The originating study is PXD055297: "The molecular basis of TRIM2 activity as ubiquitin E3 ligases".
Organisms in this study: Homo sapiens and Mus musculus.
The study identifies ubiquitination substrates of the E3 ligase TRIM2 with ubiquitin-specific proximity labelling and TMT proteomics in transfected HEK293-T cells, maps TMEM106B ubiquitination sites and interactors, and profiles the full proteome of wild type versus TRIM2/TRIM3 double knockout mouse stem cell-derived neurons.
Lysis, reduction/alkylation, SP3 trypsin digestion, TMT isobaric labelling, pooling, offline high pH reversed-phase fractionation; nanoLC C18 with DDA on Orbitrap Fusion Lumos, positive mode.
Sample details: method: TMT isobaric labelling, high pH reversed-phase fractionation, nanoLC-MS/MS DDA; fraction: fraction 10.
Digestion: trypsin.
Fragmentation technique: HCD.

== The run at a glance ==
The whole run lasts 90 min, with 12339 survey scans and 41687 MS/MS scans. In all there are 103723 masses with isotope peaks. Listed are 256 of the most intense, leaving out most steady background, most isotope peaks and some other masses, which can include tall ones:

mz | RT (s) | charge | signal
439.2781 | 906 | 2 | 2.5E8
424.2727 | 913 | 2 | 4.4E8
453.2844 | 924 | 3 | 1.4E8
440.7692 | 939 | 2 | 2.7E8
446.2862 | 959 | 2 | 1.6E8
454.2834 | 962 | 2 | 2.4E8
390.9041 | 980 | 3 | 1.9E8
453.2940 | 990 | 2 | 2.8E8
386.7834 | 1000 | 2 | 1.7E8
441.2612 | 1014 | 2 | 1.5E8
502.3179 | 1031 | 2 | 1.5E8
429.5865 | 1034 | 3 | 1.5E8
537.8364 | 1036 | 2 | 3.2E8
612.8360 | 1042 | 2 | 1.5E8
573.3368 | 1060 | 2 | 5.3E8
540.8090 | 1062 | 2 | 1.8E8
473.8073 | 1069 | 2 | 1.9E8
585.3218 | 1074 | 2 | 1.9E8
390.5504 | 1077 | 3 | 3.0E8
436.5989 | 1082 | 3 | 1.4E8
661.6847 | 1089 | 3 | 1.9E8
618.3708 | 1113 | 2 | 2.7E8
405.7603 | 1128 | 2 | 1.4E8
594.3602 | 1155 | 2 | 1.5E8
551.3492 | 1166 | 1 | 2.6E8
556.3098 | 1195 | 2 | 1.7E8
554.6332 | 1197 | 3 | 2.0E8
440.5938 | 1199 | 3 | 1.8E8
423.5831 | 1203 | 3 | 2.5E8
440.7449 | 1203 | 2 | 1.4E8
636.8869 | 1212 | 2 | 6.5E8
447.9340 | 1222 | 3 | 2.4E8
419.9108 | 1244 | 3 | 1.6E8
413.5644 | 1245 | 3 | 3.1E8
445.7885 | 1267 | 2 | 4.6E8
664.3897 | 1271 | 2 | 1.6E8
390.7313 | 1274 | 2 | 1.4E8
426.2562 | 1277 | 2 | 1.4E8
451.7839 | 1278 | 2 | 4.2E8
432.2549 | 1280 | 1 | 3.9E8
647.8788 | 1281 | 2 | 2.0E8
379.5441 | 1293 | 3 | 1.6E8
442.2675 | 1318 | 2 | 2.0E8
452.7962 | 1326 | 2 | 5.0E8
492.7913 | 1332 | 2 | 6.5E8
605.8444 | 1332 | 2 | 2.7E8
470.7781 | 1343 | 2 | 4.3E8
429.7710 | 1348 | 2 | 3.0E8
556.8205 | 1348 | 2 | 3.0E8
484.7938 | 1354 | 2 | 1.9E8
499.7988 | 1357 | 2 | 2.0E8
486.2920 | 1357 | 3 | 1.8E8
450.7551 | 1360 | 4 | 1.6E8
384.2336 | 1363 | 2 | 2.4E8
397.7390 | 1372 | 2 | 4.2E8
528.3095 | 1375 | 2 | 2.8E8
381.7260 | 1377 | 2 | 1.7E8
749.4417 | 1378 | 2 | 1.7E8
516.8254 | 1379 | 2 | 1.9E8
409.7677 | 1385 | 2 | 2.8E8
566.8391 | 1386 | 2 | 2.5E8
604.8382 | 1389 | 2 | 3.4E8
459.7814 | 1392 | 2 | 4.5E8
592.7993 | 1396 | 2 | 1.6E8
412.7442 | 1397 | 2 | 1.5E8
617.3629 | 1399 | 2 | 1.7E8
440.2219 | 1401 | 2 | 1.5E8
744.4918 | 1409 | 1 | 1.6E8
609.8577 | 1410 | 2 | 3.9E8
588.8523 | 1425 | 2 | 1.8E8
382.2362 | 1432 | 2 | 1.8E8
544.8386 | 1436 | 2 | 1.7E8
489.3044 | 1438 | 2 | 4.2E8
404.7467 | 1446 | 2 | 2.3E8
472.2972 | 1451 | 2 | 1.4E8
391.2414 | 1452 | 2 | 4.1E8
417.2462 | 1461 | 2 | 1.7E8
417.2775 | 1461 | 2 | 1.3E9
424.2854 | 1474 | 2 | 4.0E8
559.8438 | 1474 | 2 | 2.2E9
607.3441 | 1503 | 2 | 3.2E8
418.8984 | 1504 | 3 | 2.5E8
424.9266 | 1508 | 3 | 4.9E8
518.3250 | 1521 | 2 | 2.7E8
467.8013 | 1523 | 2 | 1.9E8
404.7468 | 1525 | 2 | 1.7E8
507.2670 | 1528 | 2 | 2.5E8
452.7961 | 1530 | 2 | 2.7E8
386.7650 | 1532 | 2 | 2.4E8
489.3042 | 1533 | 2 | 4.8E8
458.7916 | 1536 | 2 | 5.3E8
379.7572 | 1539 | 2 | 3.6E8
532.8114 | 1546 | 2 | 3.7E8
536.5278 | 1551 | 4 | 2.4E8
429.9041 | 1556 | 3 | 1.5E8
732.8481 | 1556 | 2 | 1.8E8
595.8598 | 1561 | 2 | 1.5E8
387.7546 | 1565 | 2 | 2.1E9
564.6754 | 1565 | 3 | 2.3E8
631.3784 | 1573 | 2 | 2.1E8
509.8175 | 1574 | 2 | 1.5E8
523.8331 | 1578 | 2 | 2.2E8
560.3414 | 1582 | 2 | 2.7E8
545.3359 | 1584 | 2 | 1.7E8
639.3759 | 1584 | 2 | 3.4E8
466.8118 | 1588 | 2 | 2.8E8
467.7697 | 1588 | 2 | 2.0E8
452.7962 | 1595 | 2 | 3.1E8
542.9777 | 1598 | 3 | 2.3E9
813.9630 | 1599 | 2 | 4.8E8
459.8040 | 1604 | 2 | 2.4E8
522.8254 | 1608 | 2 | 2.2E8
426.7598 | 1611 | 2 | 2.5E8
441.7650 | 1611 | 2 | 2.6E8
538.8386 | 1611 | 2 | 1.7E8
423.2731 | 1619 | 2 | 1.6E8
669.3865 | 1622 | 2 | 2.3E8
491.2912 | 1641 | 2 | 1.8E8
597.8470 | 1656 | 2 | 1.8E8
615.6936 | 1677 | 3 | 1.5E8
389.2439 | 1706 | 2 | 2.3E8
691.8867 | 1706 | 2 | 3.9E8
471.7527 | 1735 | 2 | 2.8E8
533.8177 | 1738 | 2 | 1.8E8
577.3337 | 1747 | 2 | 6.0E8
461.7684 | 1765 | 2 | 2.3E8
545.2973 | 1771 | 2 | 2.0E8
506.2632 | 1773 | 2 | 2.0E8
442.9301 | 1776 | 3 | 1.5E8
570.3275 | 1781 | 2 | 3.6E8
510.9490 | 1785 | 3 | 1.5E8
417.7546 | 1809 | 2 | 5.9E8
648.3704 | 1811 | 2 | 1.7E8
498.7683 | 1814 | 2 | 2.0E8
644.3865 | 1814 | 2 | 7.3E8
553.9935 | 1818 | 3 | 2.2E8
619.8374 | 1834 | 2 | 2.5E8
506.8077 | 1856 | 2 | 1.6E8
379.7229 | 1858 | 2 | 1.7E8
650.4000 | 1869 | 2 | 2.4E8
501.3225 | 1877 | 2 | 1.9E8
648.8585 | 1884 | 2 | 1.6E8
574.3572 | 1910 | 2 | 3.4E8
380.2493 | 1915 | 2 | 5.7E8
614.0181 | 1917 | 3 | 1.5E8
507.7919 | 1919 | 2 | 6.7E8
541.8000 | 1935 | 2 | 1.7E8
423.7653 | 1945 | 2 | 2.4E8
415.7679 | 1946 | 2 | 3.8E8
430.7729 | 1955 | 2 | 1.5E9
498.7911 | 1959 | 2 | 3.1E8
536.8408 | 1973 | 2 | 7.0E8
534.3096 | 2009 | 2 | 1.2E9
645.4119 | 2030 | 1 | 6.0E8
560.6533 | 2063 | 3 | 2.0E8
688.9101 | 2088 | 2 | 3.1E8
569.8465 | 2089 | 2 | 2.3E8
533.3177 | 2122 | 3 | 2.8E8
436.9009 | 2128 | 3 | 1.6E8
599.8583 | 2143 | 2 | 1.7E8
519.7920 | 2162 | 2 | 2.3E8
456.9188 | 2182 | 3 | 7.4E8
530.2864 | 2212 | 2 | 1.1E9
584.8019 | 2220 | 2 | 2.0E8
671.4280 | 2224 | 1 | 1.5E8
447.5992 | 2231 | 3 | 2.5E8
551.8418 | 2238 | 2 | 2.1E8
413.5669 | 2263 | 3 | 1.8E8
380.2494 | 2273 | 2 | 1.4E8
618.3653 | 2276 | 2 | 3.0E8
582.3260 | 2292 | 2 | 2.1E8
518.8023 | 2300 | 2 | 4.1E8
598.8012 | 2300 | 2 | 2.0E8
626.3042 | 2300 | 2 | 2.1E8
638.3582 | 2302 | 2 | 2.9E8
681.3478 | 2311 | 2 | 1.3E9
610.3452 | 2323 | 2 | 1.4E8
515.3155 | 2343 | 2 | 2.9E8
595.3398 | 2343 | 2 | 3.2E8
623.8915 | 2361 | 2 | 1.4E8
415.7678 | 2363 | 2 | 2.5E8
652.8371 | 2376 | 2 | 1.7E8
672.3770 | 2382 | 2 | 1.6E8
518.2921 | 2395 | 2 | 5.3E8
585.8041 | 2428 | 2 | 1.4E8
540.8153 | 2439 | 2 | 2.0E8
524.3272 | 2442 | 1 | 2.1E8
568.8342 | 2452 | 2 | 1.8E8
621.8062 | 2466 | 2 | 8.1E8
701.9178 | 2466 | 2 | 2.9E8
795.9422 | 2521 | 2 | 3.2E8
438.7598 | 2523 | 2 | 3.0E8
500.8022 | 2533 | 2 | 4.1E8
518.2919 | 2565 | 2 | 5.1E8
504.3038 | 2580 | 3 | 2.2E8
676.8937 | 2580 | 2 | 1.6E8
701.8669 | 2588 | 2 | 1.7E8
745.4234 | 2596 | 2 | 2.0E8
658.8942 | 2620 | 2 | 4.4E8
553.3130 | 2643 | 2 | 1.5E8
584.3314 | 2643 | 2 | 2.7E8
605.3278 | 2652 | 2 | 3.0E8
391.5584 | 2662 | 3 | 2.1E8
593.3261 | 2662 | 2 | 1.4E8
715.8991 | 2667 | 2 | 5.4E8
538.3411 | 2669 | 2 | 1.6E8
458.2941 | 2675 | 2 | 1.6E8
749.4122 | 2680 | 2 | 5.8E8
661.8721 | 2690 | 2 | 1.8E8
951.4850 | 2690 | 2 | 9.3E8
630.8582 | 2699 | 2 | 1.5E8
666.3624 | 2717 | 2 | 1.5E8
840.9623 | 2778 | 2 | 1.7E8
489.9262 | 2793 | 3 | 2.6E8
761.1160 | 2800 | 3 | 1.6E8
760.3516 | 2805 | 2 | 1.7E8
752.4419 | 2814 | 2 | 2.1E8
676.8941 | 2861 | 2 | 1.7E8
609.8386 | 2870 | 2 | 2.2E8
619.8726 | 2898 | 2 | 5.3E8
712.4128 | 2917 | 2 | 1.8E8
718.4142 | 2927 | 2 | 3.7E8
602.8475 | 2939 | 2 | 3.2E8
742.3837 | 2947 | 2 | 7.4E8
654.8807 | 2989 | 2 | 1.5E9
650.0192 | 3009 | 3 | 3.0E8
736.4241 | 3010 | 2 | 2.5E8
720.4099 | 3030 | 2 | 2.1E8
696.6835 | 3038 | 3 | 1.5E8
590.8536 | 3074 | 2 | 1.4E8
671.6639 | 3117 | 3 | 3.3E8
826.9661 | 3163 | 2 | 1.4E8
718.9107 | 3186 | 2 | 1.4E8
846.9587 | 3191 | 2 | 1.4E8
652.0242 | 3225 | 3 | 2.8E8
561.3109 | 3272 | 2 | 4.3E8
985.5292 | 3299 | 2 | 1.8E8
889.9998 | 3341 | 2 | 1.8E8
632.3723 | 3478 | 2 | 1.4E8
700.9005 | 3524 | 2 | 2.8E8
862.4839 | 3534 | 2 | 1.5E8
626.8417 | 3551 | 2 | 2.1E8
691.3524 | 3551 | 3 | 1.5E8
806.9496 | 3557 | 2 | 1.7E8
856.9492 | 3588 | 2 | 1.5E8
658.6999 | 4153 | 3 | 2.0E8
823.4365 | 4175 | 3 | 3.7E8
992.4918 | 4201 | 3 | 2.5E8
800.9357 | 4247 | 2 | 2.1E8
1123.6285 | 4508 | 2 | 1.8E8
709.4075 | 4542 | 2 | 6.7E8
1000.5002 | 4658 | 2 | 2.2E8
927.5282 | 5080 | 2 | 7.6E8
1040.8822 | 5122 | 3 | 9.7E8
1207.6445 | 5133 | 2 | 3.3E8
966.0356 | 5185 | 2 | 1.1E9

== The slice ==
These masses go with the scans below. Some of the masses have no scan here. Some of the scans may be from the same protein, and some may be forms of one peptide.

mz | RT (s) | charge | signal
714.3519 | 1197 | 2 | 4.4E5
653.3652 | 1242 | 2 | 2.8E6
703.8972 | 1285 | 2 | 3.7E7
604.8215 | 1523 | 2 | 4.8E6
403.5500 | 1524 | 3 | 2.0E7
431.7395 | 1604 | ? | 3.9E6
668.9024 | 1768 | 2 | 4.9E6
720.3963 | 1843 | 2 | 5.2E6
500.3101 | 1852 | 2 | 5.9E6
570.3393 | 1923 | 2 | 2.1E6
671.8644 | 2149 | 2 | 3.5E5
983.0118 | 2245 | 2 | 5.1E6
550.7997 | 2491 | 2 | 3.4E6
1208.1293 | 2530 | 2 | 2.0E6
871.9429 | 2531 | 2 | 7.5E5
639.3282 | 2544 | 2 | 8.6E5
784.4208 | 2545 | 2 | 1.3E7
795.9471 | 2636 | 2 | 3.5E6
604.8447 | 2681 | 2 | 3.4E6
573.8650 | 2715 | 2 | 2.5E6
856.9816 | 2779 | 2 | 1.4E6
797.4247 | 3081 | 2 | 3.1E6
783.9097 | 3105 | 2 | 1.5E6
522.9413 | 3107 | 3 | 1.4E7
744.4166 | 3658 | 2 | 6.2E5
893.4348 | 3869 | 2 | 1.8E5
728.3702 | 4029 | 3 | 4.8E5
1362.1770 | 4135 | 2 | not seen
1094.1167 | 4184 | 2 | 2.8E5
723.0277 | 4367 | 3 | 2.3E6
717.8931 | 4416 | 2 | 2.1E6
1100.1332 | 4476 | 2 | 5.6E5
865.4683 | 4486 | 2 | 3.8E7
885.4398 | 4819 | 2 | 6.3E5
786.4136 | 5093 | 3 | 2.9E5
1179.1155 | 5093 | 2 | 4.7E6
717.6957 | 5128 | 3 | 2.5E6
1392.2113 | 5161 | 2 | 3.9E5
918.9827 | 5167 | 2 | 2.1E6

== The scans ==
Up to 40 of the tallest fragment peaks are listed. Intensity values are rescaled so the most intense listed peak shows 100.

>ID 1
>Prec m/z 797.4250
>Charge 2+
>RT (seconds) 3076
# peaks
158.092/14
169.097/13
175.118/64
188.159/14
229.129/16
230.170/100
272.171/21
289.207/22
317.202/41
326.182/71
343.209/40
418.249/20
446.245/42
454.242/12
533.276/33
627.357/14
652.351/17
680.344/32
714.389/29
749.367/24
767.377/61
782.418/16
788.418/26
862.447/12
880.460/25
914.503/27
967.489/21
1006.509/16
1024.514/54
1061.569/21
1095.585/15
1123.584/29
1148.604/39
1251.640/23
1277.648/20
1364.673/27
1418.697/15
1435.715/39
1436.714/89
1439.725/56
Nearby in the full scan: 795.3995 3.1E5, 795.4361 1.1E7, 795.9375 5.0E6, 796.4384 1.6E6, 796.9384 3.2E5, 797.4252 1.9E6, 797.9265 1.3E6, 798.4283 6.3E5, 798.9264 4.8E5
Top hit: [TMT6plex]-SESFSISGVQPAR, probability 0.99
From: Traf2 and NCK-interacting protein kinase (Tnik, P83510)
What each peak is:
230.170,intact tag
326.182,y3-17
175.118,y1
767.377,b5
1024.514,b8
446.245,b2
317.202,b1
343.209,y3
1148.604,y11
533.276,b3
680.344,b4
714.389,y7
1123.584,b9
914.503,y9
788.418,parent-18^2
880.460,b6
749.367,b5-18
1251.640,b10
289.207,a1
1061.569,y10
967.489,b7
418.249,a2
1277.648,y12
652.351,a4
229.129,y2-17
1006.509,b8-18
1095.585,a9
158.092,y1-17
627.357,y6
169.097,int PA
454.242,y4-17
862.447,b6-18

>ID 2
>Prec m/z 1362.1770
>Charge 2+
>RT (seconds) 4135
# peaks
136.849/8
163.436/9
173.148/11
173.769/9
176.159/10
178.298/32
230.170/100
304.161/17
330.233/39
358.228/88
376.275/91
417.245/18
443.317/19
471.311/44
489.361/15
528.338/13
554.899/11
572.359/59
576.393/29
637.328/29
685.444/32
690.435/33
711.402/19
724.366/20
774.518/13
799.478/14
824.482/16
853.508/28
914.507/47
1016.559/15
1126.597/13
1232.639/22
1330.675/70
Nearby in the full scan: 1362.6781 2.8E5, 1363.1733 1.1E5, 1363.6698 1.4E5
Top hit: [TMT6plex]-QITLNDM[Oxidation]ESVDSEYYNSLK[TMT6plex], probability 0.99
From: E3 ubiquitin-protein ligase NEDD4-like (Nedd4l, Q8CFI0)
What each peak is:
230.170,intact tag
376.275,y1
358.228,b1
572.359,b3
914.507,b6
471.311,b2
330.233,a1
690.435,y4
685.444,b4
576.393,y3
1232.639,y8
443.317,a2
489.361,y2
1016.559,y6
799.478,b5
1126.597,b8-64

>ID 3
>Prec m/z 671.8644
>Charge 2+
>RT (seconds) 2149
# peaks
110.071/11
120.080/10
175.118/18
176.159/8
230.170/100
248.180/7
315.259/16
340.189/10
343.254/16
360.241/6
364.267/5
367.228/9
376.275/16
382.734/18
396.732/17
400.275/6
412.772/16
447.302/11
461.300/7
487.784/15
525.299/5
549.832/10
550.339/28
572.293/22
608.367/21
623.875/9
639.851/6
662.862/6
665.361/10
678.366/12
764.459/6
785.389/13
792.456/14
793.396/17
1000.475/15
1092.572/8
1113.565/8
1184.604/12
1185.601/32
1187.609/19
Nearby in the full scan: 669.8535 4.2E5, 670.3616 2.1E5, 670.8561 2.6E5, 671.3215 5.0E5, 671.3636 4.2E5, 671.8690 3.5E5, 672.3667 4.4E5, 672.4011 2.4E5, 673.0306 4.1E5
Top hit: [TMT6plex]-IGYDDSSK[TMT6plex], probability 0.99
From: S-adenosylmethionine synthase isoform type-2 (Mat2a, Q3THS6)
What each peak is:
230.170,intact tag
550.339,y3
793.396,b5
376.275,y1
315.259,a1
343.254,b1
1000.475,y7
678.366,b4
665.361,y4
662.862,parent-18^2
400.275,b2

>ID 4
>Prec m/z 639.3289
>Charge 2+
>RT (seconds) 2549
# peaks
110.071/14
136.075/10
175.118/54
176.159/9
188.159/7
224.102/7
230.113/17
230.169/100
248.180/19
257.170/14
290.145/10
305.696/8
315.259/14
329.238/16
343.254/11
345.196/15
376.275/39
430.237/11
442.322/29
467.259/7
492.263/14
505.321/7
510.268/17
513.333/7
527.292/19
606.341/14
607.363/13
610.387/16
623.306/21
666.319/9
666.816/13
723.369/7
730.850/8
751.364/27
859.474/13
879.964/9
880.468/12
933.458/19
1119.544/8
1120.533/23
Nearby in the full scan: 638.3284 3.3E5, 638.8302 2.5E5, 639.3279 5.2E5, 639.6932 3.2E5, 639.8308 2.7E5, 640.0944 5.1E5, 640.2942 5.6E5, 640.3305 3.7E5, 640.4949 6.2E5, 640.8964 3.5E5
Top hit: [TMT6plex]-DFMQPPASR, probability 0.99
From: Protein MON2 homolog (Mon2, Q80TL7)
What each peak is:
230.169,intact tag
175.118,y1
751.364,b4
623.306,b3
933.458,y8
527.292,y5
510.268,y5-17
345.196,b1
492.263,b2
430.237,y4
723.369,a4

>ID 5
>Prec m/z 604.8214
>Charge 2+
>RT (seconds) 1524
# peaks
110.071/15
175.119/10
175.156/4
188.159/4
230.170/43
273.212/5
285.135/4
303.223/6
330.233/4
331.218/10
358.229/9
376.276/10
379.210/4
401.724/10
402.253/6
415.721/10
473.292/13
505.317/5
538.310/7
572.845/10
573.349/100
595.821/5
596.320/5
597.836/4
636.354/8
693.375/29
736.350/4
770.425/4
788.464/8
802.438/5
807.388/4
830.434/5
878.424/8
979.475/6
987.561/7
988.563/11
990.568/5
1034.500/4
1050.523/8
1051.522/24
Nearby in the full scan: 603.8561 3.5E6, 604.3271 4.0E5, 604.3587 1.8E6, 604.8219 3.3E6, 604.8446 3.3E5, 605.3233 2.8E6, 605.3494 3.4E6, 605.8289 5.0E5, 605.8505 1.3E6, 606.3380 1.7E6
Top hit: [TMT6plex]-TAAYGHFGR, probability 0.99
From: S-adenosylmethionine synthase isoform type-2 (Mat2a, Q3THS6)
What each peak is:
230.170,intact tag
693.375,b5
110.071,Imm-H
473.292,b3
175.119,y1
331.218,b1
415.721,b6^2
636.354,b4
878.424,y8
402.253,b2
303.223,a1
596.320,parent-18^2 isotope
830.434,b6
802.438,a6
595.821,parent-18^2
807.388,y7
736.350,y6
379.210,y3

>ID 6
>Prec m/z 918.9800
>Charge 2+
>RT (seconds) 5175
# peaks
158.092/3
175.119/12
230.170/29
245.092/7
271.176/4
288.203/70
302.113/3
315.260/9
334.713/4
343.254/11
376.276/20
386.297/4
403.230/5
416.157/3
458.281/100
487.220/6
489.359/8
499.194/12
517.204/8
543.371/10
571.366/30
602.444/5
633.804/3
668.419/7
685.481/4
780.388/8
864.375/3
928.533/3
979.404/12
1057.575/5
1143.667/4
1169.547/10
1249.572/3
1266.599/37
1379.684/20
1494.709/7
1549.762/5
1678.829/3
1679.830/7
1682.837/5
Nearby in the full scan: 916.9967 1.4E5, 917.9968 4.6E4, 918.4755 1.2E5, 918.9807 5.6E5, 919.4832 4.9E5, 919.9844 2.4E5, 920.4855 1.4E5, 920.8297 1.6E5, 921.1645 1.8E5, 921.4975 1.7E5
Top hit: [TMT6plex]-LDLPPYETFEDLR, probability 0.99
From: E3 ubiquitin-protein ligase NEDD4-like (Nedd4l, Q8CFI0)
What each peak is:
458.281,b2
288.203,y2
1266.599,y10
571.366,b3
230.170,intact tag
1379.684,y11
175.119,y1
343.254,b1
543.371,a3
1169.547,y9
315.260,a1
780.388,y6
1494.709,y12
668.419,b4
487.220,int PPYE
403.230,y3
1549.762,b11
1057.575,b7
271.176,y2-17
928.533,b6
1249.572,y10-17
633.804,y10^2
158.092,y1-17

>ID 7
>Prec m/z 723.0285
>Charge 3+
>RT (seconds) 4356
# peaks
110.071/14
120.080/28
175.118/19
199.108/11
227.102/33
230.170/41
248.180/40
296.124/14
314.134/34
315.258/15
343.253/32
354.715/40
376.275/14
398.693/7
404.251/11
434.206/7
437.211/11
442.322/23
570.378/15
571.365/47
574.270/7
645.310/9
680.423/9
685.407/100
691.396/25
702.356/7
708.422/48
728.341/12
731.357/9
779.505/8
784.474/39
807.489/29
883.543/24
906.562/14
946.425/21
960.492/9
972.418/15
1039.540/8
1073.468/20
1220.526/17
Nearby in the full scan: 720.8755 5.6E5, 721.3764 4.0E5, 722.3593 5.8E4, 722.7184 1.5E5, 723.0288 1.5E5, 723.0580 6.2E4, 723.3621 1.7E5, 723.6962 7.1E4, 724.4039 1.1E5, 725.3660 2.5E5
Top hit: [TMT6plex]-LVQDVVFTDEM[Oxidation]AHFDR, probability 0.99
From: Catalase (Cat, P24270)
What each peak is:
685.407,b4
230.170,intact tag
784.474,b5
343.253,b1
120.080,Imm-F
883.543,b6
442.322,b2
1073.468,y9-64
175.118,y1
1220.526,y10-64
315.258,a1
570.378,b3
972.418,y8-64
110.071,Imm-H
728.341,y6-64
437.211,y3
645.310,y5
574.270,y4

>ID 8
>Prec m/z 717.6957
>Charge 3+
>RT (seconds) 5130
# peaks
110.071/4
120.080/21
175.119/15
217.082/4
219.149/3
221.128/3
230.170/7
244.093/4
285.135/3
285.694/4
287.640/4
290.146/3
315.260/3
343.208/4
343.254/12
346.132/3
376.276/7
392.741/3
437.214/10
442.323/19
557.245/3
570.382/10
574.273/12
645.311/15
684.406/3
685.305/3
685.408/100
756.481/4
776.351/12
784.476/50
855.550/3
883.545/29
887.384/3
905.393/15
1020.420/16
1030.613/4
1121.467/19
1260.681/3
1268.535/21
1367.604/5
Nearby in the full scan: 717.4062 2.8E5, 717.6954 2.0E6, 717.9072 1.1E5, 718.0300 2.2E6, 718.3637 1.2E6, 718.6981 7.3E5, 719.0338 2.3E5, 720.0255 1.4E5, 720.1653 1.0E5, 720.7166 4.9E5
Against scan 7, this peptide measures about 16.00 Da lighter. Shared peaks include scan 7's b3, b4, b5, b6, y1, y3, y4 and y5.
Top hit: [TMT6plex]-LVQDVVFTDEMAHFDR, probability 0.99
From: Catalase (Cat, P24270)
What each peak is:
685.408,b4
784.476,b5
883.545,b6
120.080,Imm-F
1268.535,y10
1121.467,y9
442.323,b2
1020.420,y8
175.119,y1
905.393,y7
645.311,y5
776.351,y6
574.273,y4
343.254,b1
570.382,b3
437.214,y3
230.170,intact tag
1367.604,y11
756.481,a5
110.071,Imm-H
287.640,y4^2
244.093,int QD
217.082,int TD
1030.613,b7
887.384,y7-18
557.245,y4-17
290.146,y2
285.135,int HF
855.550,a6
315.260,a1

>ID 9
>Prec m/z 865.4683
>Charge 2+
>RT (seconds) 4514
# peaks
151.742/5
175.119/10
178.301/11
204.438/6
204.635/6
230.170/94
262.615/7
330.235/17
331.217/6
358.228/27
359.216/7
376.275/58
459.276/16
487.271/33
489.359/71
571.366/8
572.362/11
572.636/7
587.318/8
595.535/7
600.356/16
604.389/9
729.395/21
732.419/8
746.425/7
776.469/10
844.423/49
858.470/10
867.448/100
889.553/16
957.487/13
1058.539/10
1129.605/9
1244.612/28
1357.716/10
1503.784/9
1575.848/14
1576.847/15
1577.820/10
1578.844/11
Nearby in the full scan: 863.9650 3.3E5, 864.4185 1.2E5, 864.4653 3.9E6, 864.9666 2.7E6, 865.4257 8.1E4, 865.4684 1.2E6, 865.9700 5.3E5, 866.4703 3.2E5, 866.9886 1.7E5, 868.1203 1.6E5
Top hit: no peptide assigned

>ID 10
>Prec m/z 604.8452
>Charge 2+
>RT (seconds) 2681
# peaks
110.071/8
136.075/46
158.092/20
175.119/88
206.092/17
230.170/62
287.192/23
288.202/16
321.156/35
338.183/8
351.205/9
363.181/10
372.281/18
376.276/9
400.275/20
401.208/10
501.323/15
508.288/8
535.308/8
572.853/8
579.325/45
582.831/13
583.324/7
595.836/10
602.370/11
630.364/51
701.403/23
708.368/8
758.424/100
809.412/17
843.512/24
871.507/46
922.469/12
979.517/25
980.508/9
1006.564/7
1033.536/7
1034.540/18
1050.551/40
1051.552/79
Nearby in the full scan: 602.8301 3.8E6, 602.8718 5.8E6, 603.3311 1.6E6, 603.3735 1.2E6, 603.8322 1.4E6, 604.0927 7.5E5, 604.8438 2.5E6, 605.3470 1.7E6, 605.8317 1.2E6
Top hit: [TMT6plex]-GLTEAGLYR, probability 0.99
From: Rac GTPase-activating protein 1 (Racgap1, Q9WVM1)
What each peak is:
758.424,b6
175.119,y1
230.170,intact tag
630.364,b4
136.075,Imm-Y
871.507,b7
579.325,y5
321.156,y2-17
843.512,a7
701.403,b5
287.192,b1
158.092,y1-17
400.275,b2
372.281,a2
809.412,y7
501.323,b3
602.370,a4
595.836,parent-18^2
708.368,y6
508.288,y4
338.183,y2

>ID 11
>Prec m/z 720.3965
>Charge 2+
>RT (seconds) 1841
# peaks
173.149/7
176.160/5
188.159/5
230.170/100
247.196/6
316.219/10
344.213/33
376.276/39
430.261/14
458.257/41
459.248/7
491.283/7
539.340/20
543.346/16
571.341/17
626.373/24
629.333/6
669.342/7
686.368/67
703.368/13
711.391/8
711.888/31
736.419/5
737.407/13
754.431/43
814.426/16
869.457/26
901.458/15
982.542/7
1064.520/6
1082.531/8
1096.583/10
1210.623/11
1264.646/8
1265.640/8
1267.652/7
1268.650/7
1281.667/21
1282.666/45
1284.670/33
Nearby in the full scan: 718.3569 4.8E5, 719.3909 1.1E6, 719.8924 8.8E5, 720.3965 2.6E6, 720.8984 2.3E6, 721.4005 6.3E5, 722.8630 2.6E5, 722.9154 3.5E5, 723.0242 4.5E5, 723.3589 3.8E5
Top hit: [TMT6plex]-NNIDQSYK[TMT6plex], probability 0.99
From: Dehydrogenase/reductase SDR family member 7 (Dhrs7, Q9CXR1)
What each peak is:
230.170,intact tag
686.368,b4
754.431,y4
458.257,b2
376.276,y1
344.213,b1
711.888,parent-17^2
869.457,y5
626.373,y3
539.340,y2
571.341,b3
814.426,b5
543.346,a3
901.458,b6
430.261,a2
737.407,y4-17
1096.583,y7
316.219,a1
711.391,parent-18^2
669.342,b4-17
982.542,y6
1064.520,b7
736.419,y4-18

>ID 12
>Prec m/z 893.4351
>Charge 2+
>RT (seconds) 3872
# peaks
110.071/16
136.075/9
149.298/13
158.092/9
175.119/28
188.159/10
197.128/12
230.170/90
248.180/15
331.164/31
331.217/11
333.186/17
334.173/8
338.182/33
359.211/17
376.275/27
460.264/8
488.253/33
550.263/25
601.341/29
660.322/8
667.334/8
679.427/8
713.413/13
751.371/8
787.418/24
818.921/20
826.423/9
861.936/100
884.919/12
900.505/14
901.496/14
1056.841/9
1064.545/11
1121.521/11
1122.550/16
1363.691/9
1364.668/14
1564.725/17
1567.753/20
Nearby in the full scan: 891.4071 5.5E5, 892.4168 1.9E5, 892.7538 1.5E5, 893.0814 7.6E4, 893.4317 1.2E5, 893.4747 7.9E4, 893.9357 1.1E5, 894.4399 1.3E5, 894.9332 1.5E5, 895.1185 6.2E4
Top hit: [TMT6plex]-EELWIYNM[Oxidation]ETGR, probability 0.99
From: Kelch domain-containing protein 2 (Klhdc2, Q4G5Y1)
What each peak is:
230.170,intact tag
488.253,b2
601.341,b3
175.119,y1
787.418,b4
333.186,y3
359.211,b1
900.505,b5
884.919,parent-17^2
331.217,a1
158.092,y1-17
136.075,Imm-Y
460.264,a2

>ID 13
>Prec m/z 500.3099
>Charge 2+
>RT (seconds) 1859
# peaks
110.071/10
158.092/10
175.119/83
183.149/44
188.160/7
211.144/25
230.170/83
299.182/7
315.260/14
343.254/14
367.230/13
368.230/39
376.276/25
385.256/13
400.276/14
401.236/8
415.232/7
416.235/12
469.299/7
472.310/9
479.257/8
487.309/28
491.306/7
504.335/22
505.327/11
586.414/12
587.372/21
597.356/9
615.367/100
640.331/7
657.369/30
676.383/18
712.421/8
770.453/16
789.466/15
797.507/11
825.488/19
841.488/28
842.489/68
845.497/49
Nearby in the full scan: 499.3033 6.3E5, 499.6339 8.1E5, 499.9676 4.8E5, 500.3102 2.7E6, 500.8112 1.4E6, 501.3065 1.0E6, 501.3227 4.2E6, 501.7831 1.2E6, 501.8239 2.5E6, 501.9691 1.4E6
Top hit: [TMT6plex]-LGSQPIR, probability 0.98
From: Traf2 and NCK-interacting protein kinase (Tnik, P83510)
What each peak is:
615.367,b4
230.170,intact tag
175.119,y1
183.149,int PI-28
368.230,y3-17
657.369,y6
487.309,b3
211.144,int PI
587.372,a4
343.254,b1
400.276,b2
315.260,a1
385.256,y3
158.092,y1-17
597.356,b4-18
712.421,b5
469.299,b3-18
491.306,parent-18^2

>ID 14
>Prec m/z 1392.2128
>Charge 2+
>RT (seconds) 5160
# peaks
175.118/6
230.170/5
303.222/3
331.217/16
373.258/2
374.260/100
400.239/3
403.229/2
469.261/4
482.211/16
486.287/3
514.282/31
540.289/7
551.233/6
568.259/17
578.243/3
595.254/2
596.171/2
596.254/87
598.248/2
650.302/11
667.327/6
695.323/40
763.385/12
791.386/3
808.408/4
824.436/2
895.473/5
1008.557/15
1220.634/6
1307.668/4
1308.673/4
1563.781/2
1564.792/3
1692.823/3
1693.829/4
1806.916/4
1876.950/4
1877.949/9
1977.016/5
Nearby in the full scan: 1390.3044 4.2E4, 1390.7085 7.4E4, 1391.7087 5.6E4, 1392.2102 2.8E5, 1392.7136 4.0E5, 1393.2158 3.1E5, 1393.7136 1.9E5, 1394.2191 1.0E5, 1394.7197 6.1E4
Top hit: [TMT6plex]-TC[Trioxidation]NVLVALEQQSPDIAQGVHLDR, probability 0.90
From: S-adenosylmethionine synthase isoform type-2 (Mat2a, Q3THS6)
What each peak is:
596.254,b3
695.323,b4
568.259,a3
482.211,b2
331.217,b1
1008.557,y9
540.289,y4
175.118,y1
667.327,a4
1220.634,b9
895.473,y8
230.170,intact tag
1308.673,y12 isotope
1307.668,y12
1876.950,y17
808.408,b5
1693.829,y15 isotope
303.222,a1
578.243,b3-18
1564.792,b12 isotope
791.386,b5-17
1692.823,y15
403.229,y3
1563.781,b12
824.436,y7

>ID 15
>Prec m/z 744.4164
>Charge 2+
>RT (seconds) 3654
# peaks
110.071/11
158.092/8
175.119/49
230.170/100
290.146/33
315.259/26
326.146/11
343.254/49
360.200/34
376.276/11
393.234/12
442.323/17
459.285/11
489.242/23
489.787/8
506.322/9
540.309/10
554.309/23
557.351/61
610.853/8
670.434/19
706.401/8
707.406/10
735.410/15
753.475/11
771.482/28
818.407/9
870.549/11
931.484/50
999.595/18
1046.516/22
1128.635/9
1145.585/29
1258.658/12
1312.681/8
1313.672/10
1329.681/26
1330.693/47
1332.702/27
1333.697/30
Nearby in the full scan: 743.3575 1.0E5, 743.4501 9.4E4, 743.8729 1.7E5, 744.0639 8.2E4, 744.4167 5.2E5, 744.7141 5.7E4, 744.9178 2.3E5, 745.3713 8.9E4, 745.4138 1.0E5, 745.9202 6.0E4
Top hit: [TMT6plex]-LVDLTVEEGQR, probability 0.99
From: Traf2 and NCK-interacting protein kinase (Tnik, P83510) (or a close relative)
What each peak is:
230.170,intact tag
557.351,b3
931.484,y8
175.119,y1
343.254,b1
360.200,y3
1145.585,y10
771.482,b5
315.259,a1
489.242,y4
1046.516,y9
670.434,b4
999.595,b7
442.323,b2
735.410,parent-18^2
870.549,b6
753.475,b5-18
818.407,y7
1128.635,b8
158.092,y1-17

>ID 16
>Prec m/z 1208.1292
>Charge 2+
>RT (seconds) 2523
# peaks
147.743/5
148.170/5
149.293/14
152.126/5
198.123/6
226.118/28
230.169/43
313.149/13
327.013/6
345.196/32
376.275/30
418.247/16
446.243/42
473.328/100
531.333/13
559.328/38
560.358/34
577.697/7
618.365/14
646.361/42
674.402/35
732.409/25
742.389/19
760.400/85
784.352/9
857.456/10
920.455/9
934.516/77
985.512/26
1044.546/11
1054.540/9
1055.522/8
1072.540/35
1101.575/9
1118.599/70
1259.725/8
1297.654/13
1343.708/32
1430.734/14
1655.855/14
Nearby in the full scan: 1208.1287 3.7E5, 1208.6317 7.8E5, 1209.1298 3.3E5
Top hit: [TMT6plex]-DTLSNPQSPQPSPYNSPK[TMT6plex], probability 0.99
From: E3 ubiquitin-protein ligase NEDD4-like (Nedd4l, Q8CFI0)
What each peak is:
473.328,y2
760.400,b5
934.516,y6
1118.599,y8
230.169,intact tag
646.361,b4
446.243,b2
559.328,b3
1072.540,b8
674.402,y4
560.358,y3
345.196,b1
1343.708,y10
376.275,y1
226.118,int PQ
985.512,b7
732.409,a5
742.389,b5-18
418.247,a2
1430.734,y11
618.365,a4
1655.855,y13
1297.654,b10
313.149,int PQS
531.333,a3
1044.546,a8
857.456,b6
920.455,y15-17^2
1054.540,b8-18
1101.575,y8-17
1055.522,b8-17
198.123,int PQ-28

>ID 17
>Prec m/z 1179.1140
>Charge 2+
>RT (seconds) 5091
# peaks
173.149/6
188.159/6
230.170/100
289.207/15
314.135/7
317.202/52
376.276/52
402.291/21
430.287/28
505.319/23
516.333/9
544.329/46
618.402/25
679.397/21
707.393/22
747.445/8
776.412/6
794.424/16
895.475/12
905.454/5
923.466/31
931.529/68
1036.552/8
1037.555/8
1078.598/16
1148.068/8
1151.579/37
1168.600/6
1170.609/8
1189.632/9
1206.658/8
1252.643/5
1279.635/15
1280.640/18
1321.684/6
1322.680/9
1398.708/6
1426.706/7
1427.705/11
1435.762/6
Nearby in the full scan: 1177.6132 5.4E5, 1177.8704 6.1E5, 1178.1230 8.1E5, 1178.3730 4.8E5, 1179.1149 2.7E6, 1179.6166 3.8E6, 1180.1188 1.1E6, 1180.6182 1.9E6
Top hit: [TMT6plex]-SINYSELDQFPSELEK[TMT6plex], probability 0.99
From: Lymphocyte-specific helicase (Hells, Q60848)
What each peak is:
230.170,intact tag
931.529,y6
317.202,b1
376.276,y1
544.329,b3
1151.579,b8
923.466,b6
430.287,b2
618.402,y3
505.319,y2
707.393,b4
402.291,a2
679.397,a4
1280.640,b9 isotope
1078.598,y7
794.424,b5
289.207,a1
1279.635,b9
895.475,a6
1427.705,b10 isotope
1189.632,y8-17
516.333,a3
1322.680,y9 isotope
1037.555,b7 isotope
1206.658,y8
1170.609,parent-17^2
1036.552,b7
747.445,y4
1426.706,b10
314.135,int PSE
776.412,b5-18
1321.684,y9
1398.708,a10
905.454,b6-18

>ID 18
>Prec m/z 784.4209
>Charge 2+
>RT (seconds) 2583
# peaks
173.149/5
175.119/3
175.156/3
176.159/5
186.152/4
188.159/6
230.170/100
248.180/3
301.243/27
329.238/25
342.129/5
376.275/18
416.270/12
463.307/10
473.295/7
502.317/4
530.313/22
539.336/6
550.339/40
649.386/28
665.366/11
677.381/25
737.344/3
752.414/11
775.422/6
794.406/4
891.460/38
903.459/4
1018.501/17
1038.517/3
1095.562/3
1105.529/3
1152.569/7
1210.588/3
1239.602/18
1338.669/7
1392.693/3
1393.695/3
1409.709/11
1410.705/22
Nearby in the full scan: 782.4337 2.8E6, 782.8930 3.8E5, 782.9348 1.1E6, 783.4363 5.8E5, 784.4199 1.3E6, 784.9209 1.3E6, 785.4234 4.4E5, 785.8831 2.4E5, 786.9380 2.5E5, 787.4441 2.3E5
Top hit: [TMT6plex]-VSGGFPEDSSK[TMT6plex], probability 0.99
From: Syntaxin-7 (Stx7, O70439)
What each peak is:
230.170,intact tag
550.339,y3
891.460,y6
649.386,a5
301.243,a1
329.238,b1
677.381,b5
530.313,b4
376.275,y1
1239.602,y10
1018.501,b8
416.270,b2
665.366,y4
463.307,y2
473.295,b3
1152.569,y9
775.422,parent-18^2
342.129,int PED
502.317,a4
794.406,y5
1105.529,b9

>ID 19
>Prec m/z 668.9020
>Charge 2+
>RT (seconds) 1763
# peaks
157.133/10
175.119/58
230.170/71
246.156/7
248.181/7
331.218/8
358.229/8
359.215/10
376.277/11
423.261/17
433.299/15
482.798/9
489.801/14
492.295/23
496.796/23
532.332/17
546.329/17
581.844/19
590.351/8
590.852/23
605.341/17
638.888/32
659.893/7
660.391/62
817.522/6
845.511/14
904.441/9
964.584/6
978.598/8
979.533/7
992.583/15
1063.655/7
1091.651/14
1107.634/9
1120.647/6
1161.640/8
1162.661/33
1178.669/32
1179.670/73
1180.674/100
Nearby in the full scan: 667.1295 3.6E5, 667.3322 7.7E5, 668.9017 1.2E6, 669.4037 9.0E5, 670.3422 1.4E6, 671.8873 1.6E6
Top hit: [TMT6plex]-EK[TMT6plex]EFVAR, probability 0.90
From: Syntaxin-7 (Stx7, O70439)
What each peak is:
230.170,intact tag
660.391,parent-17^2
175.119,y1
492.295,y4
496.796,b4^2
581.844,b6^2
546.329,b5^2
992.583,b4
845.511,b3
1091.651,b5
489.801,y6^2
359.215,b1
978.598,y6
331.218,a1
246.156,y2
659.893,parent-18^2
1063.655,a5
964.584,a4
817.522,a3

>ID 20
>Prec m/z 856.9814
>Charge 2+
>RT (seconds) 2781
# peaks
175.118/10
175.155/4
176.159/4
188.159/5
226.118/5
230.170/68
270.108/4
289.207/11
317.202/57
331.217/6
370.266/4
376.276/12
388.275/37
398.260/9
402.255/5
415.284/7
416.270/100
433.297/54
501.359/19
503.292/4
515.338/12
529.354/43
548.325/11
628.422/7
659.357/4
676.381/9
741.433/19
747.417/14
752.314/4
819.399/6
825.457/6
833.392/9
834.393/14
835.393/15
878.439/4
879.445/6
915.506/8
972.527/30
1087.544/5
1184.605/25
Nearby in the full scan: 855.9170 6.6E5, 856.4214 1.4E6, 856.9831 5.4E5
Top hit: [TMT6plex]-SVIPDGPAAQDGK[TMT6plex], probability 0.99
From: Membrane-associated guanylate kinase, WW and PDZ domain-containing protein 2 (Magi2, Q9WVQ1)
What each peak is:
416.270,b2
230.170,intact tag
317.202,b1
433.297,y2
529.354,b3
388.275,a2
972.527,y8
1184.605,y10
501.359,a3
741.433,b5
747.417,y5
376.276,y1
548.325,y3
289.207,a1
676.381,y4
398.260,b2-18
915.506,y7
415.284,y2-18
1087.544,y9
226.118,int GPA
659.357,y4-17
270.108,int PDG

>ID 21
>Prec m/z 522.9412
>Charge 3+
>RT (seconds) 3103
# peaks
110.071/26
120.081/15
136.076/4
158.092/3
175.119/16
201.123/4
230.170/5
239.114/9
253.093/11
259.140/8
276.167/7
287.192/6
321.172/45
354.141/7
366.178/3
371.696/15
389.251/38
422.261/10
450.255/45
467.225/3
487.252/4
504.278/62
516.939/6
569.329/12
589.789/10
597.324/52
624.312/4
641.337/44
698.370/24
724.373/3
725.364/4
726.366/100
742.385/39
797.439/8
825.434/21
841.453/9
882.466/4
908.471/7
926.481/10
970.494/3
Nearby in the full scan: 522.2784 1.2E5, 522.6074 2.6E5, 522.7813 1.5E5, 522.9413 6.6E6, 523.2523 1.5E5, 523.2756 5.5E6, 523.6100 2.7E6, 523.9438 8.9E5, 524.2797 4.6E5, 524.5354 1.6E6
Top hit: [TMT6plex]-GYFEVTHDITR, probability 0.99
From: Catalase (Cat, P24270)
What each peak is:
726.366,b4
504.278,y4
597.324,b3
321.172,y5^2
450.255,b2
641.337,y5
742.385,y6
389.251,y3
110.071,Imm-H
698.370,a4
825.434,b5
175.119,y1
371.696,y6^2
120.081,Imm-F
569.329,a3
253.093,int HD
926.481,b6
589.789,b8^2
422.261,a2
239.114,int TH
841.453,y7
797.439,a5
259.140,y2-17
276.167,y2
908.471,b6-18
354.141,int THD
287.192,b1
516.939,parent-18^3
230.170,intact tag
725.364,y6-17
201.123,int VT
136.076,Imm-Y
624.312,y5-17
487.252,y4-17
970.494,y8
467.225,int EVTH
366.178,int HDI
724.373,y6-18
158.092,y1-17

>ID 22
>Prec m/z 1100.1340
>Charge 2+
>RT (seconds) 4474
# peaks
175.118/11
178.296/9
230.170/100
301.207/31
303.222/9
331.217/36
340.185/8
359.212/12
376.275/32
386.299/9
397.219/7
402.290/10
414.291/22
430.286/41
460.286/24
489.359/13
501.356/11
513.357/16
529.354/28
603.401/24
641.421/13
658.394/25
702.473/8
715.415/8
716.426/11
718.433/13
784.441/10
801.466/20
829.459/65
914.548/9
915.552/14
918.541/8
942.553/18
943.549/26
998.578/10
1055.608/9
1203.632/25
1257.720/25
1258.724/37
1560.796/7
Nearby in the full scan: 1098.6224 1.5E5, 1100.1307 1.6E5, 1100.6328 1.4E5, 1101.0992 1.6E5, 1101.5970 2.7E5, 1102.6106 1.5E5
Top hit: [TMT6plex]-TVVEGNIPIESEVNLK[TMT6plex], probability 0.99
From: Lymphocyte-specific helicase (Hells, Q60848)
What each peak is:
230.170,intact tag
829.459,b6
430.286,b2
1258.724,y9 isotope
331.217,b1
376.275,y1
529.354,b3
658.394,b4
1257.720,y9
603.401,y3
801.466,a6
942.553,b7
489.359,y2
501.356,a3
402.290,a2
303.222,a1
914.548,a7
702.473,y4
340.185,int PIE
918.541,y6
715.415,b5

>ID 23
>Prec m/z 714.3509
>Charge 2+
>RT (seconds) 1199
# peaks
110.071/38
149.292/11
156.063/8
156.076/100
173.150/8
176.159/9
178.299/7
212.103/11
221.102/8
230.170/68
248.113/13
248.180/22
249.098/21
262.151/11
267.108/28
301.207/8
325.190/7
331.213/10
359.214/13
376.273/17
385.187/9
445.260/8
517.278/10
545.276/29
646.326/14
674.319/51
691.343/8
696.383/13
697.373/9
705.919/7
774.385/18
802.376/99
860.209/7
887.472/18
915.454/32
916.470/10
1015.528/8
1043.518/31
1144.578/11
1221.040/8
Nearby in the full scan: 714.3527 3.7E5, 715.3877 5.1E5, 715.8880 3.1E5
Top hit: [TMT6plex]-EGEEQLQTQH, probability 0.99
From: DNA-directed RNA polymerase II subunit RPB2 (Polr2b, Q8CFI7)
What each peak is:
156.076,y1
802.376,b5
230.170,intact tag
674.319,b4
110.071,Imm-H
915.454,b6
1043.518,b7
545.276,b3
267.108,y2-17
887.472,a6
774.385,a5
646.326,a4
359.214,b1
1144.578,b8
517.278,a3
331.213,a1
385.187,y3
1015.528,a7

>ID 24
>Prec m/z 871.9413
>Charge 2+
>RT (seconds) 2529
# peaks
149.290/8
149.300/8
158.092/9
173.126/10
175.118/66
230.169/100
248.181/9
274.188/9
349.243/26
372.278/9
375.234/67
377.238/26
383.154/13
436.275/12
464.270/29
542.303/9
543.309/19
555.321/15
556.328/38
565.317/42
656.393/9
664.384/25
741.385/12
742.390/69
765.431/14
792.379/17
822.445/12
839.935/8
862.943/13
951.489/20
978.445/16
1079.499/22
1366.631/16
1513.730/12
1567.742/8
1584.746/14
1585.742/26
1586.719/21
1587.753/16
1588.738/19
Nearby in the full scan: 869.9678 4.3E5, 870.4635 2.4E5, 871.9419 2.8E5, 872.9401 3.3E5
Top hit: [TMT6plex]-FSTVTGESGSADTVR, probability 0.99
From: Catalase (Cat, P24270)
What each peak is:
230.169,intact tag
375.234,y3
175.118,y1
565.317,b3
464.270,b2
377.238,b1
349.243,a1
664.384,b4
1079.499,y11
951.489,b7
792.379,y8
1366.631,y14
978.445,y10
765.431,b5
862.943,parent-18^2
436.275,a2
822.445,b6
158.092,y1-17
274.188,y2

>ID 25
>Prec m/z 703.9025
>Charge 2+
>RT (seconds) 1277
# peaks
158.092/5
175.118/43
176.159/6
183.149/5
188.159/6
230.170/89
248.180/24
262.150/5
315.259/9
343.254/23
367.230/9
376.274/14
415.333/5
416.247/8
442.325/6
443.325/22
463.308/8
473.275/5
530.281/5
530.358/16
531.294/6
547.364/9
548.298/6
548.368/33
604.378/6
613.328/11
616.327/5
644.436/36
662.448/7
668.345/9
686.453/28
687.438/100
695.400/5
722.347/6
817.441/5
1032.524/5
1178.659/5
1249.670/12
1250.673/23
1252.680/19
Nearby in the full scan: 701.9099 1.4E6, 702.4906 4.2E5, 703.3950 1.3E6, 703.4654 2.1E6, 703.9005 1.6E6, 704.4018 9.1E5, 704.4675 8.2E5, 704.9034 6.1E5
Top hit: [TMT6plex]-GGQSGLSQSK[TMT6plex], probability 0.90
From: Lymphocyte-specific helicase (Hells, Q60848)
What each peak is:
230.170,intact tag
376.274,y1
463.308,y2
416.247,y6-17^2
616.327,b5
695.400,parent-17^2

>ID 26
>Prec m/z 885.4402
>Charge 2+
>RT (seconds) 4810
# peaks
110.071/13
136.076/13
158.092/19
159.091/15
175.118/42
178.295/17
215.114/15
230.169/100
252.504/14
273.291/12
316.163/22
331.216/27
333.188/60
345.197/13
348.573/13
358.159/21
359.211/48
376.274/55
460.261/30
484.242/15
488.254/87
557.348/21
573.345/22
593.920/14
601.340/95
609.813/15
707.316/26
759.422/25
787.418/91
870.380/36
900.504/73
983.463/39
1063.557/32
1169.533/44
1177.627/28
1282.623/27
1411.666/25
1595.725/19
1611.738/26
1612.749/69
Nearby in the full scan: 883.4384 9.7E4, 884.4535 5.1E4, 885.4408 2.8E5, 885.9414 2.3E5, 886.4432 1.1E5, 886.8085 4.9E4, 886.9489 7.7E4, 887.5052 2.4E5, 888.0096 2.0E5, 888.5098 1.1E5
Compared with scan 12, the neutral mass is about 15.99 Da lighter. The peaks in common include scan 12's b1, b2, b3, b4, b5, y1 and y3.
Top hit: [TMT6plex]-EELWIYNMETGR, probability 0.99
From: Kelch domain-containing protein 2 (Klhdc2, Q4G5Y1)
What each peak is:
230.169,intact tag
601.340,b3
787.418,b4
488.254,b2
900.504,b5
333.188,y3
359.211,b1
1169.533,y9
175.118,y1
983.463,y8
870.380,y7
1063.557,b6
460.261,a2
1177.627,b7
331.216,a1
1282.623,y10
707.316,y6
1411.666,y11
759.422,a4
573.345,a3
316.163,y3-17
158.092,y1-17
159.091,Imm-W
215.114,y2-17
136.076,Imm-Y

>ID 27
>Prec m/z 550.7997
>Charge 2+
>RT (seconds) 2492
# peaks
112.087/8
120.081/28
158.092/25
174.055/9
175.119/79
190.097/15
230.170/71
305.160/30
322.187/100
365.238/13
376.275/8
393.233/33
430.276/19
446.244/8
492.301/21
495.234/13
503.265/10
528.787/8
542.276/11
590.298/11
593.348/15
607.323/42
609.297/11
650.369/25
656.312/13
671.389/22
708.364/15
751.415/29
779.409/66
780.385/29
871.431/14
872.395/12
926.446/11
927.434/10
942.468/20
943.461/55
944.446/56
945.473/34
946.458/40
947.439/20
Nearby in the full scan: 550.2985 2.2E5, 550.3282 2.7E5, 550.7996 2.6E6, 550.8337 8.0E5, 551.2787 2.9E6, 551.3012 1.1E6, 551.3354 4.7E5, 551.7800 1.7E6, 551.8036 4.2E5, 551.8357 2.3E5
Top hit: [TMT6plex]-YVTGEFR, probability 0.99
From: Serine/threonine-protein kinase RIO1 (Riok1, Q922Q2)
What each peak is:
322.187,y2
175.119,y1
230.170,intact tag
779.409,b5
393.233,b1
305.160,y2-17
751.415,a5
120.081,Imm-F
158.092,y1-17
650.369,b4
492.301,b2
593.348,b3
708.364,y6
365.238,a1
609.297,y5
112.087,Imm-R-17

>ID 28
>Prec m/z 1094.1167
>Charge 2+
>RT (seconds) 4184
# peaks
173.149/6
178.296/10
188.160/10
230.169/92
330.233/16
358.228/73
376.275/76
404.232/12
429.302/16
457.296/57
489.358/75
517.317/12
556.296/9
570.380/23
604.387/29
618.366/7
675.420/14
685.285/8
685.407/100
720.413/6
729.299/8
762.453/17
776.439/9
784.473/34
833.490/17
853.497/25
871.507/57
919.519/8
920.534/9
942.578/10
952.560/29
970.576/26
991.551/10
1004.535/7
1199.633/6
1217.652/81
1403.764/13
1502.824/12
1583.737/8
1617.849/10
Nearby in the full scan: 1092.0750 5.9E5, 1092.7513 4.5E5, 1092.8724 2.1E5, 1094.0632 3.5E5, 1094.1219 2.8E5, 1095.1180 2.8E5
Top hit: [TMT6plex]-QVIDVSVPESAASADLK[TMT6plex], probability 0.99
From: TRPM8 channel-associated factor 1 (Tcaf1, Q8BNE1)
What each peak is:
685.407,b4
230.169,intact tag
1217.652,y10
376.275,y1
489.358,y2
358.228,b1
457.296,b2
871.507,b6
784.473,b5
604.387,y3
952.560,b7-18
970.576,b7
853.497,b6-18
570.380,b3
833.490,y6
762.453,y5
330.233,a1
429.302,a2
675.420,y4
1403.764,y12
1502.824,y13
991.551,y8
1617.849,y14
942.578,a7
1199.633,y10-18

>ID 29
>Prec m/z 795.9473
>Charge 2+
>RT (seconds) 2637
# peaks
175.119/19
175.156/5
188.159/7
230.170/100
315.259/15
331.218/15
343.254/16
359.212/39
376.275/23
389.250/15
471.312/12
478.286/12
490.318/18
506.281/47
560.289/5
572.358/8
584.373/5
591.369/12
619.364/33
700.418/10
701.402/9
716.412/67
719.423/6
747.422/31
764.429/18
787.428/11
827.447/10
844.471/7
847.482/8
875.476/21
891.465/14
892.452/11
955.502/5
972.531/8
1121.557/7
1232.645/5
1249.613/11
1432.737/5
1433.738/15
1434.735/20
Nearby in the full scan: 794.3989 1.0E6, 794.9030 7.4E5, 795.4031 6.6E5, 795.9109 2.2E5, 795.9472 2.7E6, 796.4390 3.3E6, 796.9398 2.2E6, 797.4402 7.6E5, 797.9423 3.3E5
Top hit: [TMT6plex]-EFIQQPENK[TMT6plex], probability 0.99
From: Serine/threonine-protein kinase SMG1 (Smg1, Q8BKX6)
What each peak is:
230.170,intact tag
716.412,y4
506.281,b2
359.212,b1
619.364,b3
747.422,b4
376.275,y1
875.476,b5
490.318,y2
331.218,a1
478.286,a2
591.369,a3
787.428,parent-17^2
827.447,y5-17
847.482,a5
972.531,b6
844.471,y5
719.423,a4
955.502,b6-17

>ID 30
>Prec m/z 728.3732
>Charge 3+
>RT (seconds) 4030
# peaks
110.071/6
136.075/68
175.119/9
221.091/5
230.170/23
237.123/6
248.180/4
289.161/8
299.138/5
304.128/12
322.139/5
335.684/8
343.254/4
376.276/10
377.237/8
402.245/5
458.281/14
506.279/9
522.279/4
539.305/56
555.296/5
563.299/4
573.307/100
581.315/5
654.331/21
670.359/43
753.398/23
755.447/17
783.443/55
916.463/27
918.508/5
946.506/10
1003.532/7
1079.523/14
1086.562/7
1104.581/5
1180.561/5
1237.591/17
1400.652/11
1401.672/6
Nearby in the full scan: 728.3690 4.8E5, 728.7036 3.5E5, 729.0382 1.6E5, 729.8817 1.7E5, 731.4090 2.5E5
Top hit: [TMT6plex]-IDDPIYGTYYVDHINR, probability 0.99
From: Membrane-associated guanylate kinase, WW and PDZ domain-containing protein 2 (Magi2, Q9WVQ1)
What each peak is:
573.307,b3
136.075,Imm-Y
539.305,y4
783.443,b5
670.359,b4
916.463,y7
753.398,y6
230.170,intact tag
654.331,y5
1237.591,y10
755.447,a5
1079.523,y8
458.281,b2
304.128,int YGT-18
1400.652,y11
946.506,b6
175.119,y1
289.161,y2
1086.562,b8-18
1003.532,b7
110.071,Imm-H
221.091,int YG
1104.581,b8
402.245,y3
555.296,b3-18
322.139,int YGT
918.508,a6
522.279,y4-17
343.254,b1

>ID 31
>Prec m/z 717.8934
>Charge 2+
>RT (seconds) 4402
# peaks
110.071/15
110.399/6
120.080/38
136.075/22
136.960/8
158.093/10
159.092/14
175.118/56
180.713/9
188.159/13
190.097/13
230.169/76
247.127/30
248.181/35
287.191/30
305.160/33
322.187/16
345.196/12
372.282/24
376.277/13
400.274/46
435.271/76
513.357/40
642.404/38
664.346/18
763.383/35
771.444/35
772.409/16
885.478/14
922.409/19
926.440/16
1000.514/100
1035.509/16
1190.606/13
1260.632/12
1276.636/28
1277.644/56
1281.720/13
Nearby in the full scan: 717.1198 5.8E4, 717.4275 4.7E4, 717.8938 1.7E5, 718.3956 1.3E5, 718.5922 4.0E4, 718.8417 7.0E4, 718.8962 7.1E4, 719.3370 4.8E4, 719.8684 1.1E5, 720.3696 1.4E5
Top hit: [TMT6plex]-GLLEENDIFR, probability 0.99
From: F-box only protein 11 (Fbxo11, Q7TPD1)
What each peak is:
1000.514,b7
230.169,intact tag
435.271,y3
175.118,y1
400.274,b2
513.357,b3
120.080,Imm-F
642.404,b4
771.444,b5
305.160,y2-17
287.191,b1
372.282,a2
664.346,y5
1035.509,y8
322.187,y2
885.478,b6
158.093,y1-17

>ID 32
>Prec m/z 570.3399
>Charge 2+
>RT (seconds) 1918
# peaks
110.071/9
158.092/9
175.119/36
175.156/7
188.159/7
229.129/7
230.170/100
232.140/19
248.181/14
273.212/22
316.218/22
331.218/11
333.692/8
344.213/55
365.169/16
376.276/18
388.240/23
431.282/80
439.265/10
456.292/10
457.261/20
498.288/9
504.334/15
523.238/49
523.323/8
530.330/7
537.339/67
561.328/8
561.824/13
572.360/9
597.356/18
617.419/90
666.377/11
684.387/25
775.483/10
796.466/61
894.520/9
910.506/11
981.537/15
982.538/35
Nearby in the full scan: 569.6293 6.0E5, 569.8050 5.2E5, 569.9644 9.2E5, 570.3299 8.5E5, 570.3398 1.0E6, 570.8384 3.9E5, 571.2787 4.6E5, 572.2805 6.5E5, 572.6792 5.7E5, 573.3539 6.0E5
Top hit: [TMT6plex]-NPGVSPLAR, probability 0.99
From: TRPM8 channel-associated factor 1 (Tcaf1, Q8BNE1)
What each peak is:
230.170,intact tag
796.466,y8
344.213,b1
175.119,y1
684.387,b5
316.218,a1
597.356,b4
561.824,parent-17^2
666.377,b5-18
439.265,y4-17
456.292,y4
498.288,b3
894.520,b7
158.092,y1-17
561.328,parent-18^2
229.129,y2-17

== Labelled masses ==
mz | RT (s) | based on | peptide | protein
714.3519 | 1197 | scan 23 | [TMT6plex]-EGEEQLQTQH | Polr2b
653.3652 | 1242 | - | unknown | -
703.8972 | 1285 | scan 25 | [TMT6plex]-GGQSGLSQSK[TMT6plex] | Hells
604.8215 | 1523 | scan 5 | [TMT6plex]-TAAYGHFGR | Mat2a
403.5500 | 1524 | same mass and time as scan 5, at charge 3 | [TMT6plex]-TAAYGHFGR | Mat2a
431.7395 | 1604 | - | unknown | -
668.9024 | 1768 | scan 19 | [TMT6plex]-EK[TMT6plex]EFVAR | Stx7
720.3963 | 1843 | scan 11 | [TMT6plex]-NNIDQSYK[TMT6plex] | Dhrs7
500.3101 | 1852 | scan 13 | [TMT6plex]-LGSQPIR | Tnik
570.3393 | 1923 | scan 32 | [TMT6plex]-NPGVSPLAR | Tcaf1
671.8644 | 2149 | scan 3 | [TMT6plex]-IGYDDSSK[TMT6plex] | Mat2a
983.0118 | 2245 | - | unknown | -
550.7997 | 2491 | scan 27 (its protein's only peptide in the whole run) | [TMT6plex]-YVTGEFR | Riok1 (rests on one peptide)
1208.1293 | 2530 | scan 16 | [TMT6plex]-DTLSNPQSPQPSPYNSPK[TMT6plex] | Nedd4l
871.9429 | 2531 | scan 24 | [TMT6plex]-FSTVTGESGSADTVR | Cat
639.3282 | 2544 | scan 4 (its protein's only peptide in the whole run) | [TMT6plex]-DFMQPPASR | Mon2 (rests on one peptide)
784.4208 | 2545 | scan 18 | [TMT6plex]-VSGGFPEDSSK[TMT6plex] | Stx7
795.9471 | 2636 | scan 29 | [TMT6plex]-EFIQQPENK[TMT6plex] | Smg1
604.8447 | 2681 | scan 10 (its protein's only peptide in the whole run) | [TMT6plex]-GLTEAGLYR | Racgap1 (rests on one peptide)
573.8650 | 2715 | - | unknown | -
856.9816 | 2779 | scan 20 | [TMT6plex]-SVIPDGPAAQDGK[TMT6plex] | Magi2
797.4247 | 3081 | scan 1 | [TMT6plex]-SESFSISGVQPAR | Tnik
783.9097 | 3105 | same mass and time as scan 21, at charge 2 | [TMT6plex]-GYFEVTHDITR | Cat
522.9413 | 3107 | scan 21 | [TMT6plex]-GYFEVTHDITR | Cat
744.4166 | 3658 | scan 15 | [TMT6plex]-LVDLTVEEGQR | Tnik (or a close relative)
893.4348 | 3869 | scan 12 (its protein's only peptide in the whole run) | [TMT6plex]-EELWIYNM[Oxidation]ETGR | Klhdc2 (rests on one peptide)
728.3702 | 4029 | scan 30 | [TMT6plex]-IDDPIYGTYYVDHINR | Magi2
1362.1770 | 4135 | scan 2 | [TMT6plex]-QITLNDM[Oxidation]ESVDSEYYNSLK[TMT6plex] | Nedd4l
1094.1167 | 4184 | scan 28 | [TMT6plex]-QVIDVSVPESAASADLK[TMT6plex] | Tcaf1
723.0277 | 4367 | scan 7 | [TMT6plex]-LVQDVVFTDEM[Oxidation]AHFDR | Cat
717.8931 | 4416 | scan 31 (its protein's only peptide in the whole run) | [TMT6plex]-GLLEENDIFR | Fbxo11 (rests on one peptide)
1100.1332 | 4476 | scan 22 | [TMT6plex]-TVVEGNIPIESEVNLK[TMT6plex] | Hells
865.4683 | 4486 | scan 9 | unknown | -
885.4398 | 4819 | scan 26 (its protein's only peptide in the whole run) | [TMT6plex]-EELWIYNMETGR | Klhdc2 (rests on one peptide)
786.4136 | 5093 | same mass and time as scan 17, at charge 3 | [TMT6plex]-SINYSELDQFPSELEK[TMT6plex] | Hells
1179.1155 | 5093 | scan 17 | [TMT6plex]-SINYSELDQFPSELEK[TMT6plex] | Hells
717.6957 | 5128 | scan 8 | [TMT6plex]-LVQDVVFTDEMAHFDR | Cat
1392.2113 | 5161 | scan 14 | [TMT6plex]-TC[Trioxidation]NVLVALEQQSPDIAQGVHLDR | Mat2a
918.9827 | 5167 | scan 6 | [TMT6plex]-LDLPPYETFEDLR | Nedd4l

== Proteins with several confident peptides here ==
- Scans 1, 13 and 15: 3 peptides of Traf2 and NCK-interacting protein kinase (Tnik, P83510). These scans cover residues 539-551, 670-676 and 1157-1167 of its 1323 residues. 1 of the peptides could also come from a close relative.
- Scans 2, 6 and 16: 3 peptides of E3 ubiquitin-protein ligase NEDD4-like (Nedd4l, Q8CFI0). These scans cover residues 501-518, 772-790 and 975-987 of its 1004 residues.
- Scans 3, 5 and 14: 3 peptides of S-adenosylmethionine synthase isoform type-2 (Mat2a, Q3THS6). These scans cover residues 90-97, 103-125 and 374-382 of its 395 residues.
- Scans 7, 8, 21 and 24: 3 peptides of Catalase (Cat, P24270). These scans cover residues 51-66, 83-93 and 113-127 of its 527 residues.
- Scans 17, 22 and 25: 3 peptides of Lymphocyte-specific helicase (Hells, Q60848). These scans cover residues 498-513, 527-542 and 737-746 of its 821 residues.
- Scans 18 and 19: 2 peptides of Syntaxin-7 (Stx7, O70439). These scans cover residues 115-121 and 128-138 of its 261 residues.
- Scans 20 and 30: 2 peptides of Membrane-associated guanylate kinase, WW and PDZ domain-containing protein 2 (Magi2, Q9WVQ1). These scans cover residues 356-371 and 453-465 of its 1275 residues.
- Scans 28 and 32: 2 peptides of TRPM8 channel-associated factor 1 (Tcaf1, Q8BNE1). These scans cover residues 370-378 and 555-571 of its 924 residues.